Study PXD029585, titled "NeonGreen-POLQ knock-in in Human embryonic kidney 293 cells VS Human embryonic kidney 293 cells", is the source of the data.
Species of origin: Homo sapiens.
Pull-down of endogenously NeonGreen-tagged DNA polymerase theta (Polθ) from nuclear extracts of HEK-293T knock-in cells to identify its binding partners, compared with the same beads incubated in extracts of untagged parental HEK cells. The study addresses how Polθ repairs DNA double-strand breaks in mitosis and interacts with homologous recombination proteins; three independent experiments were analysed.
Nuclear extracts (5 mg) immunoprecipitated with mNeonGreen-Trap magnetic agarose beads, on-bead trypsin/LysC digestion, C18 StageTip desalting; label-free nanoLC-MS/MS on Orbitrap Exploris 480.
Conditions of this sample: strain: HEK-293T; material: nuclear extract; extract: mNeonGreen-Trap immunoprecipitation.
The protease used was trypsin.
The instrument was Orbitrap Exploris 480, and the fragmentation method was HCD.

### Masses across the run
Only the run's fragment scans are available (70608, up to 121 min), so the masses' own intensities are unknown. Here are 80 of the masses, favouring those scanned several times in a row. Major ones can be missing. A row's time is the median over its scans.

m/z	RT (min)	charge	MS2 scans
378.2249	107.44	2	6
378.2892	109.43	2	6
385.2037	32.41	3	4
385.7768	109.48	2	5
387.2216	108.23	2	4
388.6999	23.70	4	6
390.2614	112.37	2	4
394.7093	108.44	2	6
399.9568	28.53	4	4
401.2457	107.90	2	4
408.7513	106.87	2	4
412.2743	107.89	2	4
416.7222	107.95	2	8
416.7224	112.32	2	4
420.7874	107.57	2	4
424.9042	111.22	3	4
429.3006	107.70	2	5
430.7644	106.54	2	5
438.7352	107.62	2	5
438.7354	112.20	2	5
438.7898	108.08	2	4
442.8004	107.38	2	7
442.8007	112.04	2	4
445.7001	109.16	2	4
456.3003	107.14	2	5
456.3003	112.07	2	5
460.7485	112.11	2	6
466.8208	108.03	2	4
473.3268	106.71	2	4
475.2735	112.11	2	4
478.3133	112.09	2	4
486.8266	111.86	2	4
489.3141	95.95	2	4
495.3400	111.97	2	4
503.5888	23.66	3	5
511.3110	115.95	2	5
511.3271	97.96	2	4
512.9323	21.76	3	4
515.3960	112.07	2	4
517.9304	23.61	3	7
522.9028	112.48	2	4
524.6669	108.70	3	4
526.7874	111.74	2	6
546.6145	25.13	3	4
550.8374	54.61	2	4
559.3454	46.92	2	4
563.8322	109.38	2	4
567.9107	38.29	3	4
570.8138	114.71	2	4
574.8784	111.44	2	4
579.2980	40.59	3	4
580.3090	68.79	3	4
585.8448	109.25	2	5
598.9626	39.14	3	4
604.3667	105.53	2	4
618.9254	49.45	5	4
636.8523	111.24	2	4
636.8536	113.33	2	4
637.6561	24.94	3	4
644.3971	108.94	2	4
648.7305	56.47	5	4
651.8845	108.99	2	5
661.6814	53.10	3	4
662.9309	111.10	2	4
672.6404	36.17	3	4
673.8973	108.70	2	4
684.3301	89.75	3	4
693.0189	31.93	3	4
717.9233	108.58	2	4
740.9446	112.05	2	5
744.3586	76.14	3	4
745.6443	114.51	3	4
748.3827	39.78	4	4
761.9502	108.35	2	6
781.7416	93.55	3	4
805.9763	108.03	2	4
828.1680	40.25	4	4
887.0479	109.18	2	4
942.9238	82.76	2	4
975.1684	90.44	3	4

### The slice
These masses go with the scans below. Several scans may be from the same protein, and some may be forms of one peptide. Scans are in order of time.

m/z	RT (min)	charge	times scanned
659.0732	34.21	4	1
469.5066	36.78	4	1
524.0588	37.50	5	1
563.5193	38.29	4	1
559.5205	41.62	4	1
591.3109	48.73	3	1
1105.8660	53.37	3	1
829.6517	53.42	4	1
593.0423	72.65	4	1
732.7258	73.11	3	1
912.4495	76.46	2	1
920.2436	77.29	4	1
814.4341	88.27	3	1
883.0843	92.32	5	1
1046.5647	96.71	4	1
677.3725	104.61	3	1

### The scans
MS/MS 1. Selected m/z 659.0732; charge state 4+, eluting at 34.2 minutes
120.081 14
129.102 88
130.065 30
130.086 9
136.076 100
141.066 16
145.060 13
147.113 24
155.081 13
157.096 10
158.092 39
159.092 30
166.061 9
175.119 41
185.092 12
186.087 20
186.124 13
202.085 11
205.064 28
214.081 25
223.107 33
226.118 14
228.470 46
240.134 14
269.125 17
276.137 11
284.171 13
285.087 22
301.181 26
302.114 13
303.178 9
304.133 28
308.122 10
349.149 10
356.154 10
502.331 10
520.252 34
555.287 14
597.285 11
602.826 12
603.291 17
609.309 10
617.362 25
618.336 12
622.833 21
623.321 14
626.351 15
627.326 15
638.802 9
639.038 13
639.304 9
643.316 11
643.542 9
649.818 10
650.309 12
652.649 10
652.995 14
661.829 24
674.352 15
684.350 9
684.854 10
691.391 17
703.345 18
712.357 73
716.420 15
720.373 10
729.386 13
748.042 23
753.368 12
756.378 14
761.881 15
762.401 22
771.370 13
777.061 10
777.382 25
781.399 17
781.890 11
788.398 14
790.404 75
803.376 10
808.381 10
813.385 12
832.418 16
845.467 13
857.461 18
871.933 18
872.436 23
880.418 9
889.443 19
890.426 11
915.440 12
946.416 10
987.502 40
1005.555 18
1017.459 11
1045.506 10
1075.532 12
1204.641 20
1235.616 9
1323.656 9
Assignments:
y(1): 175.119
y(6): 729.386
y(7): 857.461
y(10): 1204.641
y(10)++: 602.826
y(11)++: 684.350
y(13)++: 788.398
y(15)++: 889.443
y(17)++: 987.502
y(20)+++: 748.042
y(21)+++: 777.061
b(2): 205.064
b(3): 304.133
y(1)-NH3: 158.092
y(15)-H2O++: 880.418
b(2)-CH4SO: 141.066
b(3)-CH4SO: 240.134
a(3): 276.137
internal PGN: 269.125
internal SPGN: 356.154
imm. Y: 136.076
y(11)++ isotope: 684.854
Top candidate: M[+15.9949]GVSPGNPVDSHAYPHIQNSKQPR selected as M+1 (confidence 0.90)
Source protein: BCL-6 corepressor (BCOR, Q6W2J9)

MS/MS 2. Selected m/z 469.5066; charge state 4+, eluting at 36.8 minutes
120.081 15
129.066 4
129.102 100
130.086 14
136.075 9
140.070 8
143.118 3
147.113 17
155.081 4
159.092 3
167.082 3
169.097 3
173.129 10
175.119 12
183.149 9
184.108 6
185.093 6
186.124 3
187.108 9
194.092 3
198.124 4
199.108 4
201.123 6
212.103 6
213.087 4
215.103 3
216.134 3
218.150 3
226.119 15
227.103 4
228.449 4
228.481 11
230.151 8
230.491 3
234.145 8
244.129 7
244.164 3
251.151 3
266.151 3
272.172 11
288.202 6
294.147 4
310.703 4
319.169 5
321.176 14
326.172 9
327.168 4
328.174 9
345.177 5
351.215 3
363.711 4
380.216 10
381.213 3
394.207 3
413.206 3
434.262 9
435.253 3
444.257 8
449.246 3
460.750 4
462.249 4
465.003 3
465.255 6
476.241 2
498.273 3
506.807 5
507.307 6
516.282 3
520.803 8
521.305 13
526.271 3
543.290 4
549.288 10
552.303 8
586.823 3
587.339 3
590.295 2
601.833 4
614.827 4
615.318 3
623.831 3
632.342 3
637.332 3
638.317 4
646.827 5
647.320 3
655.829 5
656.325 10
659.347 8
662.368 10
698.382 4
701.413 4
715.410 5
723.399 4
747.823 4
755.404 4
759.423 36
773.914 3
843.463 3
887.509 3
Assignments:
y(1): 147.113
y(2): 234.145
y(3): 321.176
y(4): 434.262
y(5): 549.288
y(6): 662.368
y(7): 759.423
y(7)++: 380.216
y(8): 887.509
y(8)++: 444.257
y(10)++: 552.303
y(11)++: 601.833
y(12)++: 659.347
y(13)++: 723.399
y(14)++: 773.914
y(14)+++: 516.282
y(1)-H2O: 129.102
y(1)-NH3: 130.086
y(2)-H2O: 216.134
y(8)-H2O++: 435.253
y(10)-H2O++: 543.290
b(2)-H2O: 212.103
b(2)-NH3: 213.087
b(4)-NH3: 413.206
b(6)-NH3: 656.325
b(6)-H2O++: 328.174
b(7)-NH3: 755.404
precursor-H2O++++: 465.003
precursor-NH3++++: 465.255
internal PLD: 326.172
internal TKD-H2O: 327.168
internal TKD: 345.177
Top candidate: QTVTKDVTDKPLDLSSK (confidence 0.99)
Source protein: BCL-6 corepressor (BCOR, Q6W2J9)

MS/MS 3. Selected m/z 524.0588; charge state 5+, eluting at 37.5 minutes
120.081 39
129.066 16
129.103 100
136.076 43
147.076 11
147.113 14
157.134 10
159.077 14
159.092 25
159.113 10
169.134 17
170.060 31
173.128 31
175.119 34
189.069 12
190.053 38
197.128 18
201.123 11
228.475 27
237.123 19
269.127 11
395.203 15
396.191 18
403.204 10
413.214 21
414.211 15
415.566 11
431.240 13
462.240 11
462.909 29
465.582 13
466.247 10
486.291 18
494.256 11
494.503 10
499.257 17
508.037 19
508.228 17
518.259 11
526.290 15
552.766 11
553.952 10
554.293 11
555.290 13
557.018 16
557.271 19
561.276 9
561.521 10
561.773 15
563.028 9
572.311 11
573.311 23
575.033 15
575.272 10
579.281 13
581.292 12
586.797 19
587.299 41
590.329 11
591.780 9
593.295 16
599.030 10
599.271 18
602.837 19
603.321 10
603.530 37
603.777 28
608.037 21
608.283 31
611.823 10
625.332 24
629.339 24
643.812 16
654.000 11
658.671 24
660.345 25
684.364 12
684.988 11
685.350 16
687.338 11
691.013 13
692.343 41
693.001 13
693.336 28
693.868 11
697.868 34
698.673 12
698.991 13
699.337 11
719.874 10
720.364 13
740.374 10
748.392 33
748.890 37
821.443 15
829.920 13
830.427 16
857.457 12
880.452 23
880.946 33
Assignments:
y(1): 175.119
y(7): 857.457
y(10)++: 602.837
y(11)++: 684.364
y(12)++: 719.874
y(15)+++: 593.295
y(17)+++: 658.671
b(2): 189.069
imm. Y: 136.076
Top candidate: MGVSPGNPVDSHAYPHIQNSKQPR (confidence 0.90)
Source protein: BCL-6 corepressor (BCOR, Q6W2J9)

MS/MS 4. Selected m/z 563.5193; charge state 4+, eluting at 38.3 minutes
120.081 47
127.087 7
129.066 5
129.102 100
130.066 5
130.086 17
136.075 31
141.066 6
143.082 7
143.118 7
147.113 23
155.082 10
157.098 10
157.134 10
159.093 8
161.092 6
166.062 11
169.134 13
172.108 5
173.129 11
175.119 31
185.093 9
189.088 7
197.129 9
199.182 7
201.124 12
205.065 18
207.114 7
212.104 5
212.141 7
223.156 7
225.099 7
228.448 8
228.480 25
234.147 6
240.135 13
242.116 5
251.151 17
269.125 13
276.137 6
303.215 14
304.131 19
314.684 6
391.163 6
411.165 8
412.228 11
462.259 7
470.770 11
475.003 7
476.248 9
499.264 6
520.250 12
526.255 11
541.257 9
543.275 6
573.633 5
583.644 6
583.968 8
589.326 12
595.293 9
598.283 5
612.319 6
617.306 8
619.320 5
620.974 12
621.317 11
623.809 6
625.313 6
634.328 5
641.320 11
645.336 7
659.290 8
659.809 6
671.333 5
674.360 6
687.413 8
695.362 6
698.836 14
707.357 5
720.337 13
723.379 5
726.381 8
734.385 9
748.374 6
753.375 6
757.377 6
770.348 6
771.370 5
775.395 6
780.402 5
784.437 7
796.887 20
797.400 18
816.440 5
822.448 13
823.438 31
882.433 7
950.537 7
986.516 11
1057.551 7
Assignments:
y(1): 147.113
y(2): 234.147
y(4): 476.248
y(5): 589.326
y(6): 726.381
y(7): 823.438
y(7)++: 412.228
y(8): 986.516
y(9): 1057.551
y(11)++: 641.320
y(12)++: 698.836
y(13)++: 748.374
y(14)++: 796.887
y(16)++: 882.433
y(17)+++: 620.974
b(2): 205.065
b(3): 304.131
b(4): 391.163
b(7): 659.290
y(1)-H2O: 129.102
y(1)-NH3: 130.086
b(2)-CH4SO: 141.066
b(3)-CH4SO: 240.135
a(3): 276.137
internal SPG: 242.116
internal PGN: 269.125
internal DSHA: 411.165
imm. Y: 136.075
Top candidate: M[+15.9949]GVSPGNPVDSHAYPHIQNSK (confidence 0.99)
Source protein: BCL-6 corepressor (BCOR, Q6W2J9)

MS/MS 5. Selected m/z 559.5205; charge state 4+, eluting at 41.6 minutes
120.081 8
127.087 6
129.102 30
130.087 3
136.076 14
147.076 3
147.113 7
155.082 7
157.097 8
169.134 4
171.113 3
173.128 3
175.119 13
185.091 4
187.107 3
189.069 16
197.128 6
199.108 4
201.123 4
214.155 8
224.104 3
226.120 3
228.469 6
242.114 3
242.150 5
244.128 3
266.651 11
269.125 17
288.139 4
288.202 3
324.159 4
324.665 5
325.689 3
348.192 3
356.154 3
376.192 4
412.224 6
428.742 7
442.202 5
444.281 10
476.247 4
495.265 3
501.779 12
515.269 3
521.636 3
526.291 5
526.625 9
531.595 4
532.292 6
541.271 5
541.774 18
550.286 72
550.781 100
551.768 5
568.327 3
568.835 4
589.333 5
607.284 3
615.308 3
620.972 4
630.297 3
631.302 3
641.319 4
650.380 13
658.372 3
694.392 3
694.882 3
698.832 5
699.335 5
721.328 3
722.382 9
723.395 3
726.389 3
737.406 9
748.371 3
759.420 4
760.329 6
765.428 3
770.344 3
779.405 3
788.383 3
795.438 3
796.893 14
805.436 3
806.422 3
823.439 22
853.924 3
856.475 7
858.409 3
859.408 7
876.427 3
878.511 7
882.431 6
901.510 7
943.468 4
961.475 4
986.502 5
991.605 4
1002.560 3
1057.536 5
Relative to scan 4, this peptide measures about 16.00 Da lighter. Shared peaks include scan 4's y(8), y(9), y(11)++, y(12)++, y(13)++, y(14)++, y(16)++ and y(17)+++. Shifted by that mass: that scan's b(2) to 189.069, b(3) to 288.139.
Assignments:
y(1): 147.113
y(3): 348.192
y(4): 476.247
y(5): 589.333
y(6): 726.389
y(7): 823.439
y(7)++: 412.224
y(8): 986.502
y(9): 1057.536
y(11)++: 641.319
y(12)++: 698.832
y(13)++: 748.371
y(14)++: 796.893
y(14)+++: 531.595
y(15)++: 853.924
y(16)++: 882.431
y(17)+++: 620.972
b(2): 189.069
b(3): 288.139
y(1)-H2O: 129.102
y(1)-NH3: 130.087
y(7)-H2O: 805.436
y(7)-NH3: 806.422
y(14)-NH3++: 788.383
internal SPG-H2O: 224.104
internal GVS-H2O: 226.120
internal SPG: 242.114
internal GVS: 244.128
internal PGN: 269.125
internal SPGN: 356.154
internal PVDSHA: 607.284
imm. Y: 136.076
y(12)++ isotope: 699.335
Top candidate: MGVSPGNPVDSHAYPHIQNSK (confidence 0.99)
Source protein: BCL-6 corepressor (BCOR, Q6W2J9)

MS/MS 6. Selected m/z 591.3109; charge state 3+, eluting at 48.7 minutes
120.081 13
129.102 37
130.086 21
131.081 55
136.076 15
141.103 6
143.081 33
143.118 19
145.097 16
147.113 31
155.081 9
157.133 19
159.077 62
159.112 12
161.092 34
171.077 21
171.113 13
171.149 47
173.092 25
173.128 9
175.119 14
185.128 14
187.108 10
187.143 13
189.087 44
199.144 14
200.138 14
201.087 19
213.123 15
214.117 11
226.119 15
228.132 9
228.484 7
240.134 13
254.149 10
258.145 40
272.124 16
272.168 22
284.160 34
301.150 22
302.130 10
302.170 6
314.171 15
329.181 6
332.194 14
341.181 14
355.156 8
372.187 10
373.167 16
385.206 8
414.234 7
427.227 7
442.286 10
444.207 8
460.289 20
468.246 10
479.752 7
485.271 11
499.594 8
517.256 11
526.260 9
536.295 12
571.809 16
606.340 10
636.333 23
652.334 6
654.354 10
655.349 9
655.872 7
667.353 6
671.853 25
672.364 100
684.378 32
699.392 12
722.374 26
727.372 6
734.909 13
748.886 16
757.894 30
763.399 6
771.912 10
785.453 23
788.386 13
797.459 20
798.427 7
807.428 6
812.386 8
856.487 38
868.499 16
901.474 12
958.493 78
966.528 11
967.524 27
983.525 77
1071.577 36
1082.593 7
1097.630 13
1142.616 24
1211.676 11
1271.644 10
Assignments:
y(1): 147.113
y(5): 517.256
y(7): 788.386
y(8): 901.474
y(9): 958.493
y(9)++: 479.752
y(10): 1071.577
y(10)++: 536.295
y(11): 1142.616
y(11)++: 571.809
y(12)++: 636.333
y(13)++: 671.853
y(14)++: 722.374
y(15)++: 757.894
y(16)++: 807.428
b(2): 159.077
b(3): 258.145
b(4): 329.181
y(1)-H2O: 129.102
y(1)-NH3: 130.086
y(6)-H2O: 655.349
y(15)-H2O++: 748.886
y(16)-H2O++: 798.427
b(3)-H2O: 240.134
b(11)-H2O: 966.528
a(2): 131.081
internal AEA: 272.124
internal EAL: 314.171
internal AEAL: 385.206
Top candidate: SAVATAEALGLDRPASDK (confidence 0.99)
Source protein: BCL-6 corepressor (BCOR, Q6W2J9)
Likely co-fragmented peptide: STLASVNIQALPDKGQK (3+, m/z 590.66): b(2) 189.087, b(3) 302.170, y(3) 332.194, y(4) 460.289, y(6) 672.364, y(7) 785.453, y(8) 856.487, y(10) 1097.630, y(11) 1211.676

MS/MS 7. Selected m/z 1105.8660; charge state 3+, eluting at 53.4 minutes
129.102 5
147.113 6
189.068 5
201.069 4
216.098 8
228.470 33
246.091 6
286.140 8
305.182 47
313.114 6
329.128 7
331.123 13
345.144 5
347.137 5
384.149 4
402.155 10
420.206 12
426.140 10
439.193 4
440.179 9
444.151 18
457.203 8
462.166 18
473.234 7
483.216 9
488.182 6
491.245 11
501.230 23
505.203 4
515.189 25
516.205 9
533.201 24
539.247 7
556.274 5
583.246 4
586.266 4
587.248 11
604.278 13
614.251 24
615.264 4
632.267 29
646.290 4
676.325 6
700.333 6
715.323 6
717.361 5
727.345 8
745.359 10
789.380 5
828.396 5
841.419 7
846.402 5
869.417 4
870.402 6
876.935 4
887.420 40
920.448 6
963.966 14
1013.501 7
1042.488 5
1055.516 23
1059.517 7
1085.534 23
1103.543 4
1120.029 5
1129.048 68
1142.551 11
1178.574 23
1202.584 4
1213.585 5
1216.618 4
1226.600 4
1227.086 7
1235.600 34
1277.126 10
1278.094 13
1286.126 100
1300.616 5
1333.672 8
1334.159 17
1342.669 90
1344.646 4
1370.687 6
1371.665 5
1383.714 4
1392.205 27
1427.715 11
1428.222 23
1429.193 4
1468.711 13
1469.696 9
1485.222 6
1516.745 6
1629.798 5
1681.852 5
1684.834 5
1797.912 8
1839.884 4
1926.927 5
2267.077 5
Assignments:
y(1): 147.113
y(3): 305.182
y(4): 420.206
y(5): 491.245
y(7): 676.325
y(9): 887.420
y(11): 1055.516
y(12): 1142.551
y(13): 1213.585
y(14): 1300.616
y(15): 1371.665
y(16): 1468.711
y(18): 1681.852
y(18)++: 841.419
y(19)++: 876.935
y(20): 1839.884
y(20)++: 920.448
y(21): 1926.927
y(21)++: 963.966
y(22)++: 1013.501
y(24)++: 1085.534
y(25)++: 1129.048
y(26)++: 1178.574
y(27)++: 1235.600
y(28)++: 1286.126
y(29)++: 1342.669
y(30)++: 1392.205
y(31)++: 1427.715
y(32)++: 1485.222
b(2): 189.068
b(3): 246.091
b(4): 347.137
b(5): 462.166
b(6): 533.201
b(7): 632.267
b(8): 745.359
b(9): 846.402
b(11): 1059.517
y(1)-H2O: 129.102
y(5)-H2O: 473.234
y(9)-H2O: 869.417
y(9)-NH3: 870.402
y(25)-H2O++: 1120.029
y(27)-H2O++: 1226.600
y(27)-NH3++: 1227.086
y(28)-H2O++: 1277.126
y(29)-H2O++: 1333.672
y(29)-NH3++: 1334.159
y(30)-NH3++: 1383.714
b(4)-H2O: 329.128
b(5)-H2O: 444.151
b(6)-H2O: 515.189
b(7)-H2O: 614.251
b(8)-H2O: 727.345
b(9)-H2O: 828.396
b(11)-NH3: 1042.488
a(7): 604.278
a(8): 717.361
internal TN: 216.098
internal DAV: 286.140
internal GGTD: 331.123
internal PNANAD: 583.246
y(31)++ isotope: 1428.222
Top candidate: MGGTDAVITNVSGSVSSAGRPASASPAPNANADGTK (confidence 0.99)
Source protein: BCL-6 corepressor (BCOR, Q6W2J9)

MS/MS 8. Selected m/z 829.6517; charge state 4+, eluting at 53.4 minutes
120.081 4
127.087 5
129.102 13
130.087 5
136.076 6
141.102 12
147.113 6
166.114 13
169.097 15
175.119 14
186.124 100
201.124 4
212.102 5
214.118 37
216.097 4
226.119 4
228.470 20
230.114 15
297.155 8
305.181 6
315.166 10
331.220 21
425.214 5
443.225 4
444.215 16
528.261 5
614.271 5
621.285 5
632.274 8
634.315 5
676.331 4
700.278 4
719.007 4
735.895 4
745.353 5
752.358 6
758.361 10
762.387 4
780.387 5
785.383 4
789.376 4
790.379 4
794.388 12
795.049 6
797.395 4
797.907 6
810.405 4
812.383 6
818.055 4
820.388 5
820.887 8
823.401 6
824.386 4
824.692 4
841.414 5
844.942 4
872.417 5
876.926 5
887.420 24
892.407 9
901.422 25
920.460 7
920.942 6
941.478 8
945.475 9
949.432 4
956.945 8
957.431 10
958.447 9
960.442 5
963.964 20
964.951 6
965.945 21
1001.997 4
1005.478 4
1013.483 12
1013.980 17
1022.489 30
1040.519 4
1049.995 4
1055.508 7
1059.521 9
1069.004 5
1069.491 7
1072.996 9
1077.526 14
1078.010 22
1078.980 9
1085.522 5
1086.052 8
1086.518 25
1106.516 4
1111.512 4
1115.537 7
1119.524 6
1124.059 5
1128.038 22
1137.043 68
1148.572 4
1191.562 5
The same neutral mass as scan 7, at another charge and at about the same time. Shared peaks include scan 7's y(9), y(11), y(18)++, y(19)++, y(20)++, y(21)++, y(22)++ and y(24)++.
Assignments:
y(1): 147.113
y(3): 305.181
y(7): 676.331
y(8): 790.379
y(9): 887.420
y(9)++: 444.215
y(10): 958.447
y(11): 1055.508
y(11)++: 528.261
y(18)++: 841.414
y(19)++: 876.926
y(20)++: 920.460
y(21)++: 963.964
y(22)++: 1013.483
y(24)++: 1085.522
b(7): 632.274
b(8): 745.353
b(10): 960.442
b(11): 1059.521
y(1)-H2O: 129.102
y(1)-NH3: 130.087
b(7)-H2O: 614.271
y(22)++ isotope: 1013.980
Top candidate: MGGTDAVITNVSGSVSSAGRPASASPAPNANADGTK (confidence 0.90)
Source protein: BCL-6 corepressor (BCOR, Q6W2J9)

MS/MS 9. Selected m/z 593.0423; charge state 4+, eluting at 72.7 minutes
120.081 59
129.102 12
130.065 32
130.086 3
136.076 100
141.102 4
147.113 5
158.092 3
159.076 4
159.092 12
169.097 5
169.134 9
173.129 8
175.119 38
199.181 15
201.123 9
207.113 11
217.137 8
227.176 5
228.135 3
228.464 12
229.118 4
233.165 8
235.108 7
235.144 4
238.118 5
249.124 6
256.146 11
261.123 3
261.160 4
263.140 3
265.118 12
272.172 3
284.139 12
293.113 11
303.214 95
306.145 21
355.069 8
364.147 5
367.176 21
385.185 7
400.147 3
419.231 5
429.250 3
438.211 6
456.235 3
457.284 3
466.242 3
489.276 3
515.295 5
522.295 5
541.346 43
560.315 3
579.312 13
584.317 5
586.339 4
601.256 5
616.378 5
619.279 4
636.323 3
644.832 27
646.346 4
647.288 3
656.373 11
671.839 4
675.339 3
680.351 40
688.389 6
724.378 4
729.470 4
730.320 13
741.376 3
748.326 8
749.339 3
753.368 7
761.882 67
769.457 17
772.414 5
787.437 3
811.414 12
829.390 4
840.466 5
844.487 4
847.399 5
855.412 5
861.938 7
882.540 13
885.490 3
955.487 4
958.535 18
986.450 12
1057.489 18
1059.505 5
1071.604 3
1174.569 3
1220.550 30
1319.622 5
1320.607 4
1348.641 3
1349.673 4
Assignments:
y(1): 175.119
y(2): 303.214
y(4): 515.295
y(7)++: 429.250
y(8)++: 522.295
y(9)++: 579.312
y(10)++: 644.832
y(11)++: 680.351
y(12)++: 761.882
y(13)++: 811.414
y(14)++: 861.938
b(2): 293.113
b(3): 364.147
b(5): 647.288
b(6): 748.326
b(7): 847.399
y(1)-NH3: 158.092
y(7)-NH3: 840.466
y(10)-NH3++: 636.323
y(11)-NH3++: 671.839
y(12)-NH3++: 753.368
b(6)-H2O: 730.320
b(7)-H2O: 829.390
a(2): 265.118
internal AP-CO: 141.102
internal AP: 169.097
internal TV-CO: 173.129
internal TV: 201.123
internal YA-CO: 207.113
internal YA: 235.108
internal VY-CO: 235.144
internal PW-CO: 256.146
internal VY: 263.140
internal PW: 284.139
internal PWT-H2O: 367.176
internal PWT: 385.185
imm. Y: 136.076
imm. W: 159.092
Top candidate: YEAPWTVYAMNWSVRPDKR (confidence 0.99)
Source protein: DDB1- and CUL4-associated factor 7 (DCAF7, P61962)

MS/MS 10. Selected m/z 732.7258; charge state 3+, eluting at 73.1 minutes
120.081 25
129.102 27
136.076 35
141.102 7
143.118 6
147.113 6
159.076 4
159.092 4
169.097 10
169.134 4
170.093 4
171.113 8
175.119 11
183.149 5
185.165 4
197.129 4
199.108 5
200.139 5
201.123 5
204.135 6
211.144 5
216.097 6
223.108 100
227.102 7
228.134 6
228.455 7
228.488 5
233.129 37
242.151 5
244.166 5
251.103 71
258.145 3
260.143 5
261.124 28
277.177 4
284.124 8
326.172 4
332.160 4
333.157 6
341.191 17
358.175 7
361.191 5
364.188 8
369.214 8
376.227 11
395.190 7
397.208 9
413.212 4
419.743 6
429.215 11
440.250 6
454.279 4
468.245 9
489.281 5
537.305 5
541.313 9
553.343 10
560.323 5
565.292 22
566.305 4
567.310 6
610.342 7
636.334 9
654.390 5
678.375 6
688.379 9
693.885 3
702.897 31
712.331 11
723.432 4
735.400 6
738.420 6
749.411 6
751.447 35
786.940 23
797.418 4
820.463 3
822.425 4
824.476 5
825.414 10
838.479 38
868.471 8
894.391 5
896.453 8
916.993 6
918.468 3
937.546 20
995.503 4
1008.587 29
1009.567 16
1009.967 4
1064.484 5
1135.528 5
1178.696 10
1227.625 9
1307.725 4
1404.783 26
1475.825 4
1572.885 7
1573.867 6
Assignments:
y(1): 147.113
y(2): 204.135
y(3): 341.191
y(4): 454.279
y(5): 541.313
y(6): 654.390
y(7): 751.447
y(7)++: 376.227
y(8): 838.479
y(8)++: 419.743
y(9): 937.546
y(10): 1008.587
y(12): 1178.696
y(13): 1307.725
y(14): 1404.783
y(14)++: 702.897
y(15): 1475.825
y(15)++: 738.420
y(16): 1572.885
y(16)++: 786.940
y(17)++: 868.471
y(18)++: 916.993
b(2): 251.103
b(3): 364.188
y(1)-H2O: 129.102
y(8)-H2O: 820.463
y(14)-H2O++: 693.885
a(2): 223.108
internal PA-CO: 141.102
internal GI-CO: 143.118
internal PA: 169.097
internal GI: 171.113
internal LP-CO: 183.149
internal PE-CO: 199.108
internal LS: 201.123
internal LP: 211.144
internal PE: 227.102
internal PY-CO: 233.129
internal GIA: 242.151
internal AVS: 258.145
internal PY: 261.124
internal PEG: 284.124
internal YPA: 332.160
internal PYP: 358.175
internal PAPE: 395.190
internal PEGI: 397.208
internal PYPA: 429.215
internal PEGIA: 468.245
internal PEGIAV: 567.310
imm. Y: 136.076
Top candidate: SYLPYPAPEGIAVSPLSLHGK (confidence 0.99)
Source protein: BCL-6 corepressor (BCOR, Q6W2J9)

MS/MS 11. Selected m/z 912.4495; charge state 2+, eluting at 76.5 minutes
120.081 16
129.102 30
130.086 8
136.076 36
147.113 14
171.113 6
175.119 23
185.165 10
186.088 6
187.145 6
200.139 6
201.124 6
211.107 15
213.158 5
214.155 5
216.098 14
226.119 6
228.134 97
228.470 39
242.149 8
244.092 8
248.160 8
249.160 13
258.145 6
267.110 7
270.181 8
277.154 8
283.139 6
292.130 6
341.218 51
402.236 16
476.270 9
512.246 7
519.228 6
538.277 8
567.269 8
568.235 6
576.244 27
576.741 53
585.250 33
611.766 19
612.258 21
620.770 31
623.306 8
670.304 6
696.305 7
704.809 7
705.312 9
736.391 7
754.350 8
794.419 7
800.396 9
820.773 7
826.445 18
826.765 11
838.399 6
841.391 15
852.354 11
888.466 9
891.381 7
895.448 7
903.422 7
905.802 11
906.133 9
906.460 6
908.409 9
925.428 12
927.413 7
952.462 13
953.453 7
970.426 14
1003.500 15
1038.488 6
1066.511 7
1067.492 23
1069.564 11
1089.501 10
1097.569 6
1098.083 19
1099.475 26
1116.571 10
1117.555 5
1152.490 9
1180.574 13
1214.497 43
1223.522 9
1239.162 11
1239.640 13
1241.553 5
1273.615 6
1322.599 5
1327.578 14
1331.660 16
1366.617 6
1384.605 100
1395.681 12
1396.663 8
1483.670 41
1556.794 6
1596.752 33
Assignments:
y(1): 175.119
y(4): 538.277
y(6): 754.350
y(7): 841.391
y(8): 970.426
y(9): 1099.475
y(10): 1214.497
y(11): 1327.578
y(12): 1384.605
y(13): 1483.670
y(14): 1596.752
b(2): 228.134
b(3): 341.218
b(2)-NH3: 211.107
a(2): 200.139
internal LVG: 270.181
imm. F: 120.081
Top candidate: VQLVGLDEESSEFICR (confidence 0.99)
Source protein: DDB1- and CUL4-associated factor 7 (DCAF7, P61962)
Likely co-fragmented peptide: QYSHHSSVQDAVSQLDSELM[+15.9949]DITK (3+, m/z 912.09): y(1) 147.113, y(2) 248.160, b(2) 292.130, y(4) 476.270, y(5) 623.306, y(6) 736.391, y(8) 952.462, y(9) 1067.492, y(10) 1180.574

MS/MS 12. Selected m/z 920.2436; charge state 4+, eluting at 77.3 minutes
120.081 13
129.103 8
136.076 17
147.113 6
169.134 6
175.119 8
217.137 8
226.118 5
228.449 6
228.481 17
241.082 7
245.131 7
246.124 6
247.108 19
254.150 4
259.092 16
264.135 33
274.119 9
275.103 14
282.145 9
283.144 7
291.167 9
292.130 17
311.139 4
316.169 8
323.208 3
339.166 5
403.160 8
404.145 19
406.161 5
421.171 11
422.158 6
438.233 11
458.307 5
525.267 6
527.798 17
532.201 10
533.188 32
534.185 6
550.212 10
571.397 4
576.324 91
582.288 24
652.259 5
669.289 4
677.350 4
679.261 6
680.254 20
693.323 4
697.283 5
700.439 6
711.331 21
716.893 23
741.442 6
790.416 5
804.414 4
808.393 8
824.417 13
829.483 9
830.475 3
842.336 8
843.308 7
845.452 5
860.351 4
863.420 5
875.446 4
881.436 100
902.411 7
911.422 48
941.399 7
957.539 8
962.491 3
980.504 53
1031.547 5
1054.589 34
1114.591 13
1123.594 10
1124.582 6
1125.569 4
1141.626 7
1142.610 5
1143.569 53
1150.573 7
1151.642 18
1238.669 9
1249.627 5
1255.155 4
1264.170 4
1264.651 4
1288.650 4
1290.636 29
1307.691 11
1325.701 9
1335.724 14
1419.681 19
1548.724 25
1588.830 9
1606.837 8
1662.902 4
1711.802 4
Assignments:
y(1): 175.119
y(4): 458.307
y(5): 571.397
y(6): 700.439
y(7): 829.483
y(8): 957.539
y(9): 1054.589
y(9)++: 527.798
y(10): 1151.642
y(10)++: 576.324
y(11): 1238.669
y(12): 1335.724
y(13)++: 716.893
b(2): 245.131
b(3): 316.169
b(7): 808.393
b(19)++: 1031.547
b(21)++: 1123.594
b(24)++: 1264.170
b(25)+++: 875.446
y(21)-NH3++: 1125.569
b(21)-H2O++: 1114.591
b(24)-H2O++: 1255.155
a(2): 217.137
internal PSP-H2O: 264.135
internal PSP: 282.145
internal PPK: 323.208
imm. Y: 136.076
Top candidate: LMAVTEYIPPKPAIHPSCLPSPPSPPQEEIGLIR (confidence 0.90)
Source protein: Large ribosomal subunit protein uL10m (MRPL10, Q7Z7H8)
Likely co-fragmented peptide: QYEEFYVGLEGSFGSK (2+, m/z 920.43): y(1) 147.113, y(3) 291.167, b(2) 292.130, b(3) 421.171, y(4) 438.233, y(5) 525.267, b(4) 550.212, y(6) 582.288, b(5) 697.283, y(7) 711.331, y(8) 824.417, b(6) 860.351, y(9) 881.436, y(10) 980.504, y(11) 1143.569, y(12) 1290.636, y(13) 1419.681, y(14) 1548.724

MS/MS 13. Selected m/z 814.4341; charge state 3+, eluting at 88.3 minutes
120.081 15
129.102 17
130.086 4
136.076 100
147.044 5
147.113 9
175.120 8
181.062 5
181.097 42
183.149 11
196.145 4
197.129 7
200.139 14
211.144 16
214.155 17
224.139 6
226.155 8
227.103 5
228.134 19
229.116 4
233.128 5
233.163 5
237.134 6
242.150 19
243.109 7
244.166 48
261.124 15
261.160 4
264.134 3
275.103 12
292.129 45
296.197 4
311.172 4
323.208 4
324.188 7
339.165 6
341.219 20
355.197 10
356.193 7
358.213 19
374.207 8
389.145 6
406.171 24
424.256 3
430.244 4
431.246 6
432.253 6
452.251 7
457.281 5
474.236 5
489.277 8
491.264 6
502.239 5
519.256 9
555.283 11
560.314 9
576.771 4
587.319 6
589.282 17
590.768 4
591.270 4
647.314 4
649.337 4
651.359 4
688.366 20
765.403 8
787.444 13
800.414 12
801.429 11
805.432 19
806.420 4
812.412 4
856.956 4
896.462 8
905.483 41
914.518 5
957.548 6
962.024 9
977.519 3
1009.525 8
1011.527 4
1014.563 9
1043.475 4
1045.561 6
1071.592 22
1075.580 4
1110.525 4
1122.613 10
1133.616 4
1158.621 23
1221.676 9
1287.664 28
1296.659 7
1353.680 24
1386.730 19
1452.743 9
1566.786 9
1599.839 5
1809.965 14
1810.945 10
Assignments:
y(1): 147.113
y(2): 244.166
y(5): 589.282
y(7): 801.429
y(8): 914.518
y(9): 1045.561
y(11): 1296.659
y(12): 1353.680
y(13): 1452.743
y(14)++: 800.414
y(15)++: 856.956
y(16): 1809.965
y(16)++: 905.483
y(17)++: 962.024
y(19)++: 1075.580
b(2): 292.129
b(3): 406.171
b(4): 519.256
y(1)-H2O: 129.102
y(1)-NH3: 130.086
y(2)-H2O: 226.155
y(3)-H2O: 355.197
b(2)-NH3: 275.103
b(3)-NH3: 389.145
b(9)-NH3: 1071.592
b(14)-NH3++: 812.412
a(2): 264.134
a(4): 491.264
internal LP-CO: 183.149
internal NL-CO: 200.139
internal LP: 211.144
internal EP: 227.103
internal NL: 228.134
internal LF-CO: 233.163
internal QN: 243.109
internal LF: 261.160
internal NLL: 341.219
internal QNL: 356.193
internal PLF: 358.213
internal PLFV: 457.281
internal PLFVGH: 651.359
imm. F: 120.081
imm. Y: 136.076
Top candidate: YQNLLPLFVGHNMLLVSEEPK (confidence 0.99)
Source protein: Large ribosomal subunit protein uL10m (MRPL10, Q7Z7H8)

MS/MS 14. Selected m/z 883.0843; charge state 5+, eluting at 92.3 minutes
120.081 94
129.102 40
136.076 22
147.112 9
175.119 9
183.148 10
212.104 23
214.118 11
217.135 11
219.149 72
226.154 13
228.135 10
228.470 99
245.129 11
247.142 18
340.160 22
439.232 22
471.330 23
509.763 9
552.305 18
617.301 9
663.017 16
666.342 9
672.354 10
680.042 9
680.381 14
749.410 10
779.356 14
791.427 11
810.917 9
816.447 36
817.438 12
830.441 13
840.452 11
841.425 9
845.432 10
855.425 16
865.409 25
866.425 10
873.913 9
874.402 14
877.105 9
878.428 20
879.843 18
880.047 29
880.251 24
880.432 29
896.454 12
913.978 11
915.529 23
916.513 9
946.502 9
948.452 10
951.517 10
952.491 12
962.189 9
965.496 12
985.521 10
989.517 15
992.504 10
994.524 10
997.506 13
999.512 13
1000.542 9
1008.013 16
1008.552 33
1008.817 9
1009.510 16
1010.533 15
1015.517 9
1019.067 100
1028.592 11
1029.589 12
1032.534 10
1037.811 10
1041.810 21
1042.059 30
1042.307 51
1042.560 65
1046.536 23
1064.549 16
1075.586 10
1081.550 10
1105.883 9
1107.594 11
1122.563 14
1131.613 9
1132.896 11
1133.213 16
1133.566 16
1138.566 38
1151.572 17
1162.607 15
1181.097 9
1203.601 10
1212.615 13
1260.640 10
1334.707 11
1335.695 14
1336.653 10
Assignments:
y(1): 147.112
y(4): 471.330
y(7): 816.447
y(8): 915.529
y(9): 1028.592
y(15)++: 840.452
y(16)++: 913.978
y(18)++: 1019.067
y(19)++: 1075.586
y(23)++: 1334.707
b(2): 247.142
y(1)-H2O: 129.102
y(18)-NH3++: 1010.533
b(17)-H2O++: 1008.552
b(19)-NH3++: 1122.563
a(2): 219.149
internal PNQ: 340.160
imm. F: 120.081
imm. Y: 136.076
y(9) isotope: 1029.589
Top candidate: VFPNQVLKPFLEDSKYQNLLPLFVGHNMLLVSEEPKVK selected as M+1 (confidence 0.75) or VFPN[+0.9840]QVLKPFLEDSKYQNLLPLFVGHNMLLVSEEPKVK (confidence 0.10) or another sequence or form (confidence 0.15)
The extra dalton could be deamidation or an isotope peak.
Source protein: Large ribosomal subunit protein uL10m (MRPL10, Q7Z7H8), if the peptide is right

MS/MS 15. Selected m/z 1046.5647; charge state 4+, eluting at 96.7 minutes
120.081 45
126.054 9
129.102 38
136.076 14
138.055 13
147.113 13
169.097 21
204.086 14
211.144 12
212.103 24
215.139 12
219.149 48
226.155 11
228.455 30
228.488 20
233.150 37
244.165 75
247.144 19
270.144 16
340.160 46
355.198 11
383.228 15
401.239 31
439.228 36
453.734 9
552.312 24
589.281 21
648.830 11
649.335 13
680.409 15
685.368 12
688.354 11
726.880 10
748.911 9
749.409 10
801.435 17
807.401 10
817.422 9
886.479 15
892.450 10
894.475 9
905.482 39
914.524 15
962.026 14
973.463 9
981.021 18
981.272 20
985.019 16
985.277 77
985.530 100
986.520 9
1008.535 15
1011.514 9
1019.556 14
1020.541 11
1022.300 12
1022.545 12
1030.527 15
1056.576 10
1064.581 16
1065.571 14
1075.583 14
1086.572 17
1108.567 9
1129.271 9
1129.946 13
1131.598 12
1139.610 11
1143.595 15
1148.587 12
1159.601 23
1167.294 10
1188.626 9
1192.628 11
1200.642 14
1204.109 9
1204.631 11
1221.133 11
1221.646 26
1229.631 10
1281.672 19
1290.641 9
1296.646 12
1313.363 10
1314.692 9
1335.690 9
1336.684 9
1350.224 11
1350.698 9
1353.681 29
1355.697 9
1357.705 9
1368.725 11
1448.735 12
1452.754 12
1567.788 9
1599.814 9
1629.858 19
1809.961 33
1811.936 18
Compared with scan 13, this peptide measures about 1741.95 Da heavier. Recurring here: scan 13's y(8), y(11), y(12), y(13), y(16), y(16)++, y(17)++ and y(19)++.
Assignments:
y(1): 147.113
y(2): 244.165
y(5): 589.281
y(6): 688.354
y(7): 801.435
y(8): 914.524
y(10): 1159.601
y(11): 1296.646
y(11)++: 648.830
y(12): 1353.681
y(13): 1452.754
y(13)++: 726.880
y(14): 1599.814
y(16): 1809.961
y(16)++: 905.482
y(17)++: 962.026
y(19)++: 1075.583
y(20)++: 1139.610
y(21)++: 1221.133
y(28)+++: 1086.572
y(29)+++: 1129.271
b(2): 247.144
b(6): 685.368
y(1)-H2O: 129.102
y(2)-H2O: 226.155
y(3)-H2O: 355.198
b(17)-H2O++: 1008.535
a(2): 219.149
internal PNQ: 340.160
internal PNQV: 439.228
internal PNQVL: 552.312
internal PNQVLK: 680.409
imm. F: 120.081
imm. Y: 136.076
y(11)++ isotope: 649.335
Top candidate: VFPNQVLKPFLEDSKYQNLLPLFVGHNMLLVSEEPK (confidence 0.99)
Source protein: Large ribosomal subunit protein uL10m (MRPL10, Q7Z7H8)

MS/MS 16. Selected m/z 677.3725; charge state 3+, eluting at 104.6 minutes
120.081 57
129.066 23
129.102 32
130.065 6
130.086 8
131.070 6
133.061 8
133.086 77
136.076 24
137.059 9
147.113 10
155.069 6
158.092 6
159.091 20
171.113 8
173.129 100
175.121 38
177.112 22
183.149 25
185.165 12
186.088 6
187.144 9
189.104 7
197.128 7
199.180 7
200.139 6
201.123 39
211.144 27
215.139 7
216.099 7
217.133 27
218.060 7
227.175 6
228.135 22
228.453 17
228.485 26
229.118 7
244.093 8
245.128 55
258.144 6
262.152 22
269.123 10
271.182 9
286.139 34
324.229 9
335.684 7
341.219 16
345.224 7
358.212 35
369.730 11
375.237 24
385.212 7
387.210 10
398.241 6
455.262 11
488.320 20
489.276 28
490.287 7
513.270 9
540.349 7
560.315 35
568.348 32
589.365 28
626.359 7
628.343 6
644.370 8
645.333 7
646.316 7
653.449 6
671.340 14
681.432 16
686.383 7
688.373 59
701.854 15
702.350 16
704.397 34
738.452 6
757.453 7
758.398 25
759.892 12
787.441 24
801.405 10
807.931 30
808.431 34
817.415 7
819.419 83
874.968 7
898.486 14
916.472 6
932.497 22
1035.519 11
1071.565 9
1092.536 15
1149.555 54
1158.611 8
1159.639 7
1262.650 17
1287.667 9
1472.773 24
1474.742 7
Assignments:
y(1): 175.121
y(2): 262.152
y(3): 375.237
y(4): 488.320
y(5): 589.365
y(6): 704.397
y(7): 819.419
y(8): 932.497
y(9): 1035.519
y(10): 1092.536
y(11): 1149.555
y(12): 1262.650
y(13)++: 688.373
y(14): 1472.773
b(2): 201.123
y(1)-NH3: 158.092
y(2)-NH3: 245.128
y(3)-NH3: 358.212
y(6)-H2O: 686.383
y(7)-H2O: 801.405
a(2): 173.129
internal LG: 171.113
internal LP-CO: 183.149
internal TI-CO: 187.144
internal VP: 197.128
internal LL-CO: 199.180
internal LP: 211.144
internal TI: 215.139
internal GGC: 218.060
internal LL: 227.175
internal LGG: 228.135
internal ID: 229.118
internal LPL: 324.229
internal LLGG: 341.219
internal PFLPL: 568.348
internal PFLPLL: 681.432
imm. F: 120.081
Top candidate: TVPFLPLLGGCIDDTILSR (confidence 0.99)
Source protein: Large ribosomal subunit protein uL10m (MRPL10, Q7Z7H8)

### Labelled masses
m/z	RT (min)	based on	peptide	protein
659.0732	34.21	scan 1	M[+15.9949]GVSPGNPVDSHAYPHIQNSKQPR selected as M+1	BCOR
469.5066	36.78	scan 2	QTVTKDVTDKPLDLSSK	BCOR
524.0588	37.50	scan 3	MGVSPGNPVDSHAYPHIQNSKQPR	BCOR
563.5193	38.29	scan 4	M[+15.9949]GVSPGNPVDSHAYPHIQNSK	BCOR
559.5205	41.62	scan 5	MGVSPGNPVDSHAYPHIQNSK	BCOR
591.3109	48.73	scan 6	SAVATAEALGLDRPASDK	BCOR
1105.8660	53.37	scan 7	MGGTDAVITNVSGSVSSAGRPASASPAPNANADGTK	BCOR
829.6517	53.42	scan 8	MGGTDAVITNVSGSVSSAGRPASASPAPNANADGTK	BCOR
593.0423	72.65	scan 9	YEAPWTVYAMNWSVRPDKR	DCAF7
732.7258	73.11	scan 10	SYLPYPAPEGIAVSPLSLHGK	BCOR
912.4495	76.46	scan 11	VQLVGLDEESSEFICR	DCAF7
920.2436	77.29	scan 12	LMAVTEYIPPKPAIHPSCLPSPPSPPQEEIGLIR	MRPL10
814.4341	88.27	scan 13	YQNLLPLFVGHNMLLVSEEPK	MRPL10
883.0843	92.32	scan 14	VFPNQVLKPFLEDSKYQNLLPLFVGHNMLLVSEEPKVK selected as M+1 (uncertain)	MRPL10, if the peptide is right
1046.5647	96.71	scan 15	VFPNQVLKPFLEDSKYQNLLPLFVGHNMLLVSEEPK	MRPL10
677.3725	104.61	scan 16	TVPFLPLLGGCIDDTILSR	MRPL10

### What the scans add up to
- Scans 1, 2, 3, 4, 5, 6, 7, 8 and 10: 6 peptides of BCL-6 corepressor (BCOR, Q6W2J9). These scans cover residues 158-175, 291-314, 430-446, 547-582 and 656-676 of its 1755 residues.
- Scans 9 and 11: 2 peptides of DDB1- and CUL4-associated factor 7 (DCAF7, P61962). These scans cover residues 13-31 and 47-62 of its 342 residues.
- Scans 12, 13, 15 and 16: 4 peptides of Large ribosomal subunit protein uL10m (MRPL10, Q7Z7H8). These scans cover residues 47-80, 125-160 and 170-188 of its 261 residues. Scan 14 may belong here too.